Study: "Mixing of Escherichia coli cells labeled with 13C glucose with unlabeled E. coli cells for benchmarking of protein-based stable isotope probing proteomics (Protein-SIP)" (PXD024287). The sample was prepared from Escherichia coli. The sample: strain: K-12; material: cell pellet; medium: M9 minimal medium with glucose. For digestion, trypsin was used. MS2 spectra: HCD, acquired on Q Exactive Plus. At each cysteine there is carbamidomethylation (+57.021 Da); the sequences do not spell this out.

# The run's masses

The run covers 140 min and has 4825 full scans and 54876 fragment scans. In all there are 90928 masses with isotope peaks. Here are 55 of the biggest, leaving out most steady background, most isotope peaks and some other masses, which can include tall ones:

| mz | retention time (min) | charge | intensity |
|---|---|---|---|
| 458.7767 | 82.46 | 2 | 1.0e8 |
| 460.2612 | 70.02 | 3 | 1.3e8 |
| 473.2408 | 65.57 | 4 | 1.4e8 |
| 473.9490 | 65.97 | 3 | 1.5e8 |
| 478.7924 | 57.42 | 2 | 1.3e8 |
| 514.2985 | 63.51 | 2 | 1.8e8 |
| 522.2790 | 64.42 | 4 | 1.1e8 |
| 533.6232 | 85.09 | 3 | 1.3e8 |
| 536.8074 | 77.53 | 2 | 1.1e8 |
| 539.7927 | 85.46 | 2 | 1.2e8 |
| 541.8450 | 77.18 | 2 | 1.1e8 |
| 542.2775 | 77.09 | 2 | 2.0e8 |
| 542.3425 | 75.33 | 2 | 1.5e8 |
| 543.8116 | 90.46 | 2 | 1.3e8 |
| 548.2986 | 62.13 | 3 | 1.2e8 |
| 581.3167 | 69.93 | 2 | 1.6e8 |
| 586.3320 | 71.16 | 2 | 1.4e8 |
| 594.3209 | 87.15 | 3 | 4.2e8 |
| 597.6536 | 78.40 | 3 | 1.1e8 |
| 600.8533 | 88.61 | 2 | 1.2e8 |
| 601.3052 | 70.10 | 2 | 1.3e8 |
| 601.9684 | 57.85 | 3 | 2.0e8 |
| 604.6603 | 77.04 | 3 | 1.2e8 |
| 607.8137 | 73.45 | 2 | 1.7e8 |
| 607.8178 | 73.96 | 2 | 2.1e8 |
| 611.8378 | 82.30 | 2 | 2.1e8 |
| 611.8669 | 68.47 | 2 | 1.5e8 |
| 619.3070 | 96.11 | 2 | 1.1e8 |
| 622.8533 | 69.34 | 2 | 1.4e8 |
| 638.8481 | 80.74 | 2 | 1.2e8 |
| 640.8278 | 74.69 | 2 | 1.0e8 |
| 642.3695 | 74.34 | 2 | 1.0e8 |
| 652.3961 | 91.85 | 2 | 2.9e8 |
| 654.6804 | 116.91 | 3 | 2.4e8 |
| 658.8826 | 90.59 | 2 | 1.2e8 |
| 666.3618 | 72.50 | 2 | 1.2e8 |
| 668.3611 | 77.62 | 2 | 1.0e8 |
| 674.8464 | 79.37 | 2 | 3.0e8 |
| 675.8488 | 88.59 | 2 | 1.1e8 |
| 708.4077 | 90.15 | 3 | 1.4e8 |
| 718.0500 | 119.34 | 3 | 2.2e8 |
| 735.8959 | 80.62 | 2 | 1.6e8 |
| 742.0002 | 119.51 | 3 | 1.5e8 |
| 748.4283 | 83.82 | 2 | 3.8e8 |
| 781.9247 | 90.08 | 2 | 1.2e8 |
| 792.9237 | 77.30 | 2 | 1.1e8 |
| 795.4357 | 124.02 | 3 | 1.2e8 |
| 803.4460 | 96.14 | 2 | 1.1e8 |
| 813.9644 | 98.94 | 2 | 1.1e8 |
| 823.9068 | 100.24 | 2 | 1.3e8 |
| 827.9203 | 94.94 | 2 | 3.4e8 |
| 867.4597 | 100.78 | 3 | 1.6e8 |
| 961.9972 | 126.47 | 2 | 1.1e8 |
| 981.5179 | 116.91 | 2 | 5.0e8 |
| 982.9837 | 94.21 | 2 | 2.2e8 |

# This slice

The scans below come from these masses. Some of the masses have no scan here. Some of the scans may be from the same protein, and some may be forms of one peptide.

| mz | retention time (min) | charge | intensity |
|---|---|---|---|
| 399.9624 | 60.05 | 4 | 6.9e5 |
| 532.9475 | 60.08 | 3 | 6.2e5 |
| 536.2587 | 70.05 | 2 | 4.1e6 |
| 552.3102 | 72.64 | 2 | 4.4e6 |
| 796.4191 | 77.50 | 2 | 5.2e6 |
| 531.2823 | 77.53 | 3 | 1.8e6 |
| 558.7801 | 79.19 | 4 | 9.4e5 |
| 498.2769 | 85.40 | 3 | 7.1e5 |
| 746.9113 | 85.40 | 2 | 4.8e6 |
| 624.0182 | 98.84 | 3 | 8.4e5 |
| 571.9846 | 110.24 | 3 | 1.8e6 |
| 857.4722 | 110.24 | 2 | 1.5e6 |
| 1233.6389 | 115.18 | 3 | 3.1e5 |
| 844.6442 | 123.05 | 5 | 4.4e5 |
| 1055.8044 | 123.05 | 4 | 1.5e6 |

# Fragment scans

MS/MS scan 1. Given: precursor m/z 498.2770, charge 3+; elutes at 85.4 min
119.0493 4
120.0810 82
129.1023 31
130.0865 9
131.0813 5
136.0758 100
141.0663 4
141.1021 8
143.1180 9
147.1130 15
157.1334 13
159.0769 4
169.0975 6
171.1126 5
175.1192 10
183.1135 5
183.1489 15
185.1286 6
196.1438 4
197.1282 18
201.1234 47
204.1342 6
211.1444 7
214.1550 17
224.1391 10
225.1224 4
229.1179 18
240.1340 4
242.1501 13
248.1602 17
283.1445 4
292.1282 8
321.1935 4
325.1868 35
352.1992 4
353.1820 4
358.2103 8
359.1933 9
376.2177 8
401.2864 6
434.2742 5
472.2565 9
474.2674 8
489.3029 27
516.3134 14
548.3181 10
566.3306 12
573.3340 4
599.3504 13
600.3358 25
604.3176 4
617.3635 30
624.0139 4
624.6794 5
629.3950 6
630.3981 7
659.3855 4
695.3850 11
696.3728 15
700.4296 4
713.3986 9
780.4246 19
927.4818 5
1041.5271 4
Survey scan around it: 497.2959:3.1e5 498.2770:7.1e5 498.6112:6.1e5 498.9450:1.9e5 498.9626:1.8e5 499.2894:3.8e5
Candidate peptides: {"QLPLNFYQIQTK": 0.99}
Identified fragments:
147.11,y1+
248.16,y2+
376.22,y3+
489.30,y4+
617.36,y5+
780.42,y6+
927.48,y7+
1041.53,y8+
242.15,b2+
566.33,b5+
713.40,b6+
129.10,y1-H2O+
130.09,y1-NH3+
358.21,y3-H2O+
359.19,y3-NH3+
599.35,y5-H2O+
600.34,y5-NH3+
224.14,b2-H2O+
225.12,b2-NH3+
321.19,b3-H2O+
434.27,b4-H2O+
548.32,b5-H2O+
695.39,b6-H2O+
696.37,b6-NH3+
214.16,a2+
183.15,internal LP-CO
211.14,internal LP
292.13,internal YQ
325.19,internal PLN
472.26,internal PLNF
120.08,Imm-F
136.08,Imm-Y
Probable second peptide in the scan: NKLFGVTTLDIIR (3+, m/z 497.30): y1+ 175.12, y3+ 401.29, y4+ 516.31, y5+ 629.40, b6+ 659.39

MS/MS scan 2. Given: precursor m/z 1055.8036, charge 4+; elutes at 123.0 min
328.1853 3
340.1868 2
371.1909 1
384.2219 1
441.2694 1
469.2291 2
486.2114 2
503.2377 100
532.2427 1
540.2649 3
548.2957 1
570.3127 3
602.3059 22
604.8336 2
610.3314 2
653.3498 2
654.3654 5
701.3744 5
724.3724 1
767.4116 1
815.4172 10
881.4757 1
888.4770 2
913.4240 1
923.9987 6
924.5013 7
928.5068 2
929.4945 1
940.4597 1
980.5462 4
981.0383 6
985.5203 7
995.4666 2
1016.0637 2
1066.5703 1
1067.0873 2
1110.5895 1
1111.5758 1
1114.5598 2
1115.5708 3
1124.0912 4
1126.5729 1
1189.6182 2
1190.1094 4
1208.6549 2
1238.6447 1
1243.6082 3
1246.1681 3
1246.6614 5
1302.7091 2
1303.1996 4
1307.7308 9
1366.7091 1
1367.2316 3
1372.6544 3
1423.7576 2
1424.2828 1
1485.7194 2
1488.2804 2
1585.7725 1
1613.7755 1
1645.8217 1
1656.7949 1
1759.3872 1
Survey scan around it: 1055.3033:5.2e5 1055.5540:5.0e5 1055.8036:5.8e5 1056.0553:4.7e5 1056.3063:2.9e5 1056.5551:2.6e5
Candidate peptides: {"VVELEKPHYIVPEIEAIATDMLIQLEEEGLNVVPCAR at M+3": 0.90, "VVELEKPHYIVPEIEAIATDMLIQ(+0.98)LEEEGLNVVPCAR at M+2": 0.05}
Identified fragments under the best match:
503.24,y4+
602.31,y5+
701.37,y6+
815.42,y7+
928.51,y8+
985.52,y9+
1114.56,y10+
1243.61,y11+
1372.65,y12+
1485.72,y13+
1613.78,y14+
328.19,b3+
441.27,b4+
570.31,b5+
548.30,b9++
1208.65,b10+
604.83,b10++
1307.73,b11+
654.37,b11++
767.41,b13++
888.48,b15++
924.00,b16++
980.55,b17++
1016.06,b18++
1066.57,b19++
1124.09,b20++
1189.62,b21++
1246.17,b22++
1302.71,b23++
1366.71,b24++
486.21,y4-NH3+
1115.57,b20-NH3++
340.19,internal PEI
371.19,internal QLE
384.22,internal GLNV
469.23,internal PEIE
540.26,internal PEIEA
610.33,internal PHYIV
653.35,internal PEIEAI
924.50,b16++ M+1
1190.11,b21++ M+1
1246.66,b22++ M+1
1303.20,b23++ M+1

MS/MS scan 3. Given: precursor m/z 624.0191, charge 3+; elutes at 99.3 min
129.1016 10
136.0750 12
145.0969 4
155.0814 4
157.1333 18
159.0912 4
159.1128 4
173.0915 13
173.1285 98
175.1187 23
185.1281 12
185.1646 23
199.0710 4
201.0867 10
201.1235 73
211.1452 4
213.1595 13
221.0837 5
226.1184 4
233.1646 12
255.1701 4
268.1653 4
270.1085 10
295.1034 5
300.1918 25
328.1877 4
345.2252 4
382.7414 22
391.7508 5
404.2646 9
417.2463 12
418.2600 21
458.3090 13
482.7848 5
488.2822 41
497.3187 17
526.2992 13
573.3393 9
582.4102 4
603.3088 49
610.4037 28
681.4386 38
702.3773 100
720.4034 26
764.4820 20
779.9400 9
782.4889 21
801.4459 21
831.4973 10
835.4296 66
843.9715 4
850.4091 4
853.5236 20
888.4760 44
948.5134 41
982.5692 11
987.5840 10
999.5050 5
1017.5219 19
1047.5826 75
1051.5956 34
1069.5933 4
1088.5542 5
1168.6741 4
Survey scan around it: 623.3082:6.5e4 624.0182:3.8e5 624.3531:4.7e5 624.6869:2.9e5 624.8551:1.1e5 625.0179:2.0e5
Candidate peptides: {"RLGVALATAESVVDAIER": 0.99}
Identified fragments:
175.12,y1+
417.25,y3+
488.28,y4+
603.31,y5+
702.38,y6+
801.45,y7+
888.48,y8+
1017.52,y9+
1088.55,y10+
497.32,b5+
610.40,b6+
681.44,b7+
782.49,b8+
391.75,b8++
853.52,b9+
982.57,b10+
1069.59,b11+
1168.67,b12+
999.51,y9-H2O+
764.48,b8-H2O+
382.74,b8-H2O++
418.26,b9-H2O++
482.78,b10-H2O++
1051.60,b11-H2O+
526.30,b11-H2O++
582.41,a6+
145.10,internal AT-CO
155.08,internal AT-H2O
157.13,internal AL-CO
173.09,internal AT
185.13,internal AL
201.09,internal AE

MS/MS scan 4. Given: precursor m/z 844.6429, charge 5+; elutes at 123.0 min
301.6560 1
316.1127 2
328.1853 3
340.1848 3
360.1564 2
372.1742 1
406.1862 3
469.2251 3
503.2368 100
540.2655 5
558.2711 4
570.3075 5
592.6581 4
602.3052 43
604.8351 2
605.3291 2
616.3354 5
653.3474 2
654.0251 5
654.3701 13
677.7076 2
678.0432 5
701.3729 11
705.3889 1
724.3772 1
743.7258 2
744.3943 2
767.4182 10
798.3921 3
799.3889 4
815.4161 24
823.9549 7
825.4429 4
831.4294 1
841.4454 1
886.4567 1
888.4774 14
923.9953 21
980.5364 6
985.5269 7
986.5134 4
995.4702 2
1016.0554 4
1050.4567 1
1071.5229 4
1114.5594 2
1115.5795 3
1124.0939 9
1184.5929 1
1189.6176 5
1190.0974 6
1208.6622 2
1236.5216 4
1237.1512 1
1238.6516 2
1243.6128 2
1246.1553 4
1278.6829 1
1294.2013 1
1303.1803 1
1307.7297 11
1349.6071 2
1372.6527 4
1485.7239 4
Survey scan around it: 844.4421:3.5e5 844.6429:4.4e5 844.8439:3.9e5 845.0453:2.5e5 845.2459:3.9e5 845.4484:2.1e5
Candidate peptides: {"VVELEKPHYIVPEIEAIATDMLIQLEEEGLNVVPCAR at M+2": 0.95}
Identified fragments:
406.19,y3+
503.24,y4+
602.31,y5+
301.66,y5++
701.37,y6+
815.42,y7+
985.53,y9+
1114.56,y10+
1243.61,y11+
1372.65,y12+
1485.72,y13+
328.19,b3+
570.31,b5+
1208.66,b10+
604.84,b10++
1307.73,b11+
654.37,b11++
767.42,b13++
823.95,b14++
888.48,b15++
592.66,b15+++
924.00,b16++
616.34,b16+++
980.54,b17++
654.03,b17+++
1016.06,b18++
677.71,b18+++
1124.09,b20++
1189.62,b21++
1246.16,b22++
798.39,y7-NH3+
1115.58,b20-NH3++
1237.15,b22-H2O++
1294.20,b23-NH3++
316.11,internal EEG
340.18,internal PEI
360.16,internal DML
372.17,internal ELE
469.23,internal PEIE
540.27,internal PEIEA
653.35,internal PEIEAI
678.04,b18+++ M+1
799.39,y7-NH3+ M+1

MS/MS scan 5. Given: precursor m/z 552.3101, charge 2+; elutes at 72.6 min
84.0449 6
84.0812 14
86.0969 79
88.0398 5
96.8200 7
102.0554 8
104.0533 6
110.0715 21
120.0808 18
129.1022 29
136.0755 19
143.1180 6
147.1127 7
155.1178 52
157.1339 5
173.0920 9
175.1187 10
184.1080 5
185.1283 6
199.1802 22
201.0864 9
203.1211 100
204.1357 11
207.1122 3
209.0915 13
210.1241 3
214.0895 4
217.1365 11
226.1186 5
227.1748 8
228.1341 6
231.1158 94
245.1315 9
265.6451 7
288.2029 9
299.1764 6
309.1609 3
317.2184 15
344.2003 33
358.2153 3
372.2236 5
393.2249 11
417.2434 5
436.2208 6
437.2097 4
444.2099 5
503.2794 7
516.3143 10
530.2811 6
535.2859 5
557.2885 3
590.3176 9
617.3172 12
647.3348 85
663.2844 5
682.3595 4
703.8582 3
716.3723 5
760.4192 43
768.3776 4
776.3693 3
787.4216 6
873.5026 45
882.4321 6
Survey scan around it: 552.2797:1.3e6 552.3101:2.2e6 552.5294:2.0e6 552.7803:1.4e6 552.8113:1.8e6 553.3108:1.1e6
Candidate peptides: {"VMLLGSGELGK": 0.99}
Identified fragments:
147.11,y1+
204.14,y2+
317.22,y3+
503.28,y5+
590.32,y6+
647.33,y7+
760.42,y8+
873.50,y9+
231.12,b2+
344.20,b3+
129.10,y1-H2O+
203.12,a2+
199.18,internal LL-CO
217.14,internal ML-CO
227.17,internal LL
245.13,internal ML
358.22,internal MLL
84.04,Imm-E-H2O
84.08,Imm-K-NH3
86.10,Imm-L/I
102.06,Imm-E
104.05,Imm-M

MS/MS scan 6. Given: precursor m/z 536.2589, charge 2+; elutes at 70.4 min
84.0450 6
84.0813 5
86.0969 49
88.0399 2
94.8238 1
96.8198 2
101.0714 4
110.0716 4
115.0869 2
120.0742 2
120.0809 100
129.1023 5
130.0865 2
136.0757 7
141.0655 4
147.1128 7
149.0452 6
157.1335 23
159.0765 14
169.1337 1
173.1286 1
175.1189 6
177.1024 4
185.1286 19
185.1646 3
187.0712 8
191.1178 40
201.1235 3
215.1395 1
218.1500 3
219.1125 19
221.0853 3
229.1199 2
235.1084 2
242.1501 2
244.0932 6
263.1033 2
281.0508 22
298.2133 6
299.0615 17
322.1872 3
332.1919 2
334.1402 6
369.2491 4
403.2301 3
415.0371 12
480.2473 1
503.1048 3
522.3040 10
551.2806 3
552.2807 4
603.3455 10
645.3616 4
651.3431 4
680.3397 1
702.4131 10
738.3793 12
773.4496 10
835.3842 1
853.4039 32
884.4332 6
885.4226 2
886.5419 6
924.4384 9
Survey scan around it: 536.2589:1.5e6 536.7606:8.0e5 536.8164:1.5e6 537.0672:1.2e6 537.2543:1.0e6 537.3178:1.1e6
Candidate peptides: {"FADSESLFR": 0.99}
Identified fragments:
175.12,y1+
322.19,y2+
522.30,y4+
651.34,y5+
738.38,y6+
853.40,y7+
924.44,y8+
219.11,b2+
334.14,b3+
835.38,y7-H2O+
191.12,a2+
159.08,internal AD-CO
173.13,internal SL-CO
187.07,internal AD
201.12,internal SL
84.05,Imm-E-H2O
86.10,Imm-L/I
88.04,Imm-D
120.08,Imm-F

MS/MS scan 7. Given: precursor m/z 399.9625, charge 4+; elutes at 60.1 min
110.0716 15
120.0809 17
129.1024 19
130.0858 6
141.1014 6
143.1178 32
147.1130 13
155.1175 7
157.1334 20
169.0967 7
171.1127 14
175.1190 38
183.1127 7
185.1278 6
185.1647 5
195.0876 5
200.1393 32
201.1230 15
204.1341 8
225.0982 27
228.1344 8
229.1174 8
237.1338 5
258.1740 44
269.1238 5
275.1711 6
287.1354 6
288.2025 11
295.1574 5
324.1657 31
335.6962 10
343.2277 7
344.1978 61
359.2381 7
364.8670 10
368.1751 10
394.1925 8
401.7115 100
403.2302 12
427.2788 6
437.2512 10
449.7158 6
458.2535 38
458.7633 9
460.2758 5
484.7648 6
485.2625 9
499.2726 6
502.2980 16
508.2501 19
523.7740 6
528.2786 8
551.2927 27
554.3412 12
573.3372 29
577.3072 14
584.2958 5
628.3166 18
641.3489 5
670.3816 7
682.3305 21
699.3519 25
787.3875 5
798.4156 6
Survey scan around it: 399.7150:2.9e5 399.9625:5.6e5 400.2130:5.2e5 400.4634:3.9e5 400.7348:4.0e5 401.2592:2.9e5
Candidate peptides: {"SHVINMLDGDALRR": 0.99}
Identified fragments:
175.12,y1+
258.17,y4++
344.20,y6++
401.71,y7++
458.25,y8++
523.77,y9++
225.10,b2+
324.17,b3+
437.25,b4+
551.29,b5+
682.33,b6+
427.28,y3-NH3+
157.13,internal AL-CO
185.13,internal AL
200.14,internal IN-CO
201.12,internal LD-CO
228.13,internal IN
229.12,internal LD
237.13,internal HV
110.07,Imm-H

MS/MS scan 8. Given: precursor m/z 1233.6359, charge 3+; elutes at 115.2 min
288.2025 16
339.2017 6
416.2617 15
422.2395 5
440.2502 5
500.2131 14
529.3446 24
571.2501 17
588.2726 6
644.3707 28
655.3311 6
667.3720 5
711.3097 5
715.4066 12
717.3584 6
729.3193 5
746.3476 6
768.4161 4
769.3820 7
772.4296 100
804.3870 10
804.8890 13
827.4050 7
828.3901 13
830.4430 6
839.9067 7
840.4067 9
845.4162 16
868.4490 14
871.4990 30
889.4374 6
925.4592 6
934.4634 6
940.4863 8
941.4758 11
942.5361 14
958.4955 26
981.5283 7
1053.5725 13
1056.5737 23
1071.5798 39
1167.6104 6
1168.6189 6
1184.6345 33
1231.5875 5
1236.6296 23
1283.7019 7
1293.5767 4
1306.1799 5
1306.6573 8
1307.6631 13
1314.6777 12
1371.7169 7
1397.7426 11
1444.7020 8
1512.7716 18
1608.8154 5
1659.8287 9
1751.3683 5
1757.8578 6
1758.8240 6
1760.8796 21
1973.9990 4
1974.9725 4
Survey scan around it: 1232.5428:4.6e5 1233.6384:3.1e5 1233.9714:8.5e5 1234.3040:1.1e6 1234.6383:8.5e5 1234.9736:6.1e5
Candidate peptides: {"QYGPAASAVILPQLTSQNVTFDNVQNAVGADLQIR": 0.90}
Identified fragments:
288.20,y2+
416.26,y3+
529.34,y4+
644.37,y5+
715.41,y6+
772.43,y7+
871.50,y8+
942.54,y9+
1056.57,y10+
1184.63,y11+
1283.70,y12+
1397.74,y13+
1512.77,y14+
1659.83,y15+
1760.88,y16+
1974.00,y18+
1314.68,y24++
588.27,b6+
746.35,b8+
845.42,b9+
958.50,b10+
1071.58,b11+
1168.62,b12+
1167.61,y11-NH3+
500.21,b5-NH3+
571.25,b6-NH3+
729.32,b8-NH3+
827.41,b9-H2O+
828.39,b9-NH3+
940.49,b10-H2O+
941.48,b10-NH3+
1053.57,b11-H2O+
339.20,internal LPQ
440.25,internal PQLT

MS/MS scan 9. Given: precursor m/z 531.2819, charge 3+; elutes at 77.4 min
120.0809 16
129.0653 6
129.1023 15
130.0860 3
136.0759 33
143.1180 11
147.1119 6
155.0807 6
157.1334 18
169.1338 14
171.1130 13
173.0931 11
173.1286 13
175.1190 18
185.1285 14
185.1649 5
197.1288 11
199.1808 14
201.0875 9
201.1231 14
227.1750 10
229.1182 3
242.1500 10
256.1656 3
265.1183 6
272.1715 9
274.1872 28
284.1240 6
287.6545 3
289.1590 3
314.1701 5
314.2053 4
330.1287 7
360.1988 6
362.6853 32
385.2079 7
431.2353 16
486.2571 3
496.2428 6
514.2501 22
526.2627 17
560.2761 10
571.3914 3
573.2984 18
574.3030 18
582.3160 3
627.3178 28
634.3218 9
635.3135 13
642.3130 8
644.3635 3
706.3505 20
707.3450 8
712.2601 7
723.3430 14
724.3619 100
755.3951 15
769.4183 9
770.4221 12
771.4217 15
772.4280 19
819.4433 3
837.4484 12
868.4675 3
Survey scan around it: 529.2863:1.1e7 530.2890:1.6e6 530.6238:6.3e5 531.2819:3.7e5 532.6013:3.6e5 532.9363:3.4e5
Candidate peptides: {"LAAEELQLPTSTYR": 0.99}
Identified fragments:
175.12,y1+
526.26,y4+
724.36,y6+
362.69,y6++
837.45,y7+
185.13,b2+
256.17,b3+
385.21,b4+
514.25,b5+
755.40,b7+
706.35,y6-H2O+
819.44,y7-H2O+
496.24,b5-H2O+
157.13,a2+
486.26,a5+
173.09,internal AE-CO
201.09,internal AE
242.15,internal LQ
265.12,internal TY
330.13,internal AEE
136.08,Imm-Y

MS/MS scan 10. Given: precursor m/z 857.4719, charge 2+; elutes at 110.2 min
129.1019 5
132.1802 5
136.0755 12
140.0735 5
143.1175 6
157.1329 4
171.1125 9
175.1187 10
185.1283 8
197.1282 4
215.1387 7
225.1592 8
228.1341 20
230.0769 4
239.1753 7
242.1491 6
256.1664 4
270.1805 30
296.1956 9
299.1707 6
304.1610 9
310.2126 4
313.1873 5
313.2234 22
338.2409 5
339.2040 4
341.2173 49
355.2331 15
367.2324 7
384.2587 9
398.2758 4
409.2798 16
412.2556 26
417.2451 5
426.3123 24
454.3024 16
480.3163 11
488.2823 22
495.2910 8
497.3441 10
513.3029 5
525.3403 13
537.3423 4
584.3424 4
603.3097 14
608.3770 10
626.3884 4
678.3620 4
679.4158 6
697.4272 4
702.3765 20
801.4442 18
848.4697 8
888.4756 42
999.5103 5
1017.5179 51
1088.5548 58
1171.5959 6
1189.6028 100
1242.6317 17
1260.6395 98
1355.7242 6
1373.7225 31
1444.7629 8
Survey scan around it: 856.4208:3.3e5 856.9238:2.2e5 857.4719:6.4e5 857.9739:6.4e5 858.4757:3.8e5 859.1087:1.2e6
Relative to scan 3, the neutral mass is about 156.11 Da lighter. Shared peaks include scan 3's y3+, y4+, y5+, y6+, y7+, y8+, y9+ and y10+. Shifted by that mass: scan 3's b5+ to 341.22 (b4+ here), b6+ to 454.30 (b5+ here), b7+ to 525.34 (b6+ here), b8+ to 626.39 (b7+ here), b9+ to 697.43 (b8+ here).
Candidate peptides: {"LGVALATAESVVDAIER": 0.99}
Identified fragments:
175.12,y1+
304.16,y2+
417.25,y3+
488.28,y4+
603.31,y5+
702.38,y6+
801.44,y7+
888.48,y8+
1017.52,y9+
1088.55,y10+
1189.60,y11+
1260.64,y12+
1373.72,y13+
1444.76,y14+
171.11,b2+
270.18,b3+
341.22,b4+
454.30,b5+
525.34,b6+
626.39,b7+
697.43,b8+
999.51,y9-H2O+
1171.60,y11-H2O+
1242.63,y12-H2O+
1355.72,y13-H2O+
678.36,y13-H2O++
608.38,b7-H2O+
679.42,b8-H2O+
143.12,a2+
313.22,a4+
497.34,a6+
848.47,parent-H2O++
157.13,internal AL-CO
185.13,internal AL
228.13,internal GVA
256.17,internal ALA
355.23,internal VALA

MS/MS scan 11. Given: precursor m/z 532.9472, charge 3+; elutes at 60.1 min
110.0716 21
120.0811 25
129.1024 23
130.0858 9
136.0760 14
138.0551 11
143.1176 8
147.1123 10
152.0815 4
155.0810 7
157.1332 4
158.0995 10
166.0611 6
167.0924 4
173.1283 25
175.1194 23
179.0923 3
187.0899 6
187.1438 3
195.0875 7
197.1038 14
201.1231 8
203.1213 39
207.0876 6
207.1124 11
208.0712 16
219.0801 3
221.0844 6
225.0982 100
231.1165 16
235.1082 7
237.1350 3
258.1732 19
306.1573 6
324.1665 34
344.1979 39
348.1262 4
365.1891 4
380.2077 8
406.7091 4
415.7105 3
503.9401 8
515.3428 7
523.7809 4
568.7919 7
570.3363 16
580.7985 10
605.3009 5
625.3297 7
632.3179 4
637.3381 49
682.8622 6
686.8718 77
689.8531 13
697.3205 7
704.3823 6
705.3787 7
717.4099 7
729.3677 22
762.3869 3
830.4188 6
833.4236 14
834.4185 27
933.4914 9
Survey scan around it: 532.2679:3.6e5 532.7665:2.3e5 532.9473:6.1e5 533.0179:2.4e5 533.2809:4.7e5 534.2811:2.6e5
The same neutral mass as scan 7, in a different charge state and at about the same time. Shared peaks include that scan's b2+, b3+, y1+, y4++, y6++ and y9++.
Candidate peptides: {"SHVINMLDGDALRR": 0.99}
Identified fragments:
175.12,y1+
515.34,y4+
258.17,y4++
344.20,y6++
523.78,y9++
580.80,y10++
637.34,y11++
686.87,y12++
503.94,y13+++
225.10,b2+
324.17,b3+
207.09,b2-H2O+
306.16,b3-H2O+
197.10,a2+
237.14,internal HV
110.07,Imm-H

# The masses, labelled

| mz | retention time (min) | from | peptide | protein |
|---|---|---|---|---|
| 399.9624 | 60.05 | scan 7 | SHVINMLDGDALRR | purT |
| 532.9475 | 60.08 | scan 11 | SHVINMLDGDALRR | purT |
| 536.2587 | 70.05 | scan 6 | FADSESLFR | purT |
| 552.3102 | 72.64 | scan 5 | VMLLGSGELGK | purT |
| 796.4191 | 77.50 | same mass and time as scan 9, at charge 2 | LAAEELQLPTSTYR | purT |
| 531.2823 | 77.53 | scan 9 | LAAEELQLPTSTYR | purT |
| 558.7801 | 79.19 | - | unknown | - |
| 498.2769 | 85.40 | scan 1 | QLPLNFYQIQTK | proS |
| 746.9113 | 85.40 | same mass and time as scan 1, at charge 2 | QLPLNFYQIQTK | proS |
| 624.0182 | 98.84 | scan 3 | RLGVALATAESVVDAIER | purT |
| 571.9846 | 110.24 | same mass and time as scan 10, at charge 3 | LGVALATAESVVDAIER | purT |
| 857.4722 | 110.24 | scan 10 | LGVALATAESVVDAIER | purT |
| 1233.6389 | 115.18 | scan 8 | QYGPAASAVILPQLTSQNVTFDNVQNAVGADLQIR | purT |
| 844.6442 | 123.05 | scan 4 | VVELEKPHYIVPEIEAIATDMLIQLEEEGLNVVPCAR at M+2 | purT |
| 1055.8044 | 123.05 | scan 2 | VVELEKPHYIVPEIEAIATDMLIQLEEEGLNVVPCAR at M+3 | purT |

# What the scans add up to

- Scans 2, 3, 4, 5, 6, 7, 8, 9, 10 and 11: 8 peptides of Formate-dependent phosphoribosylglycinamide formyltransferase (purT, P33221). These scans cover residues 15-25, 56-106, 120-142, 317-351 and 363-380 of its 392 residues.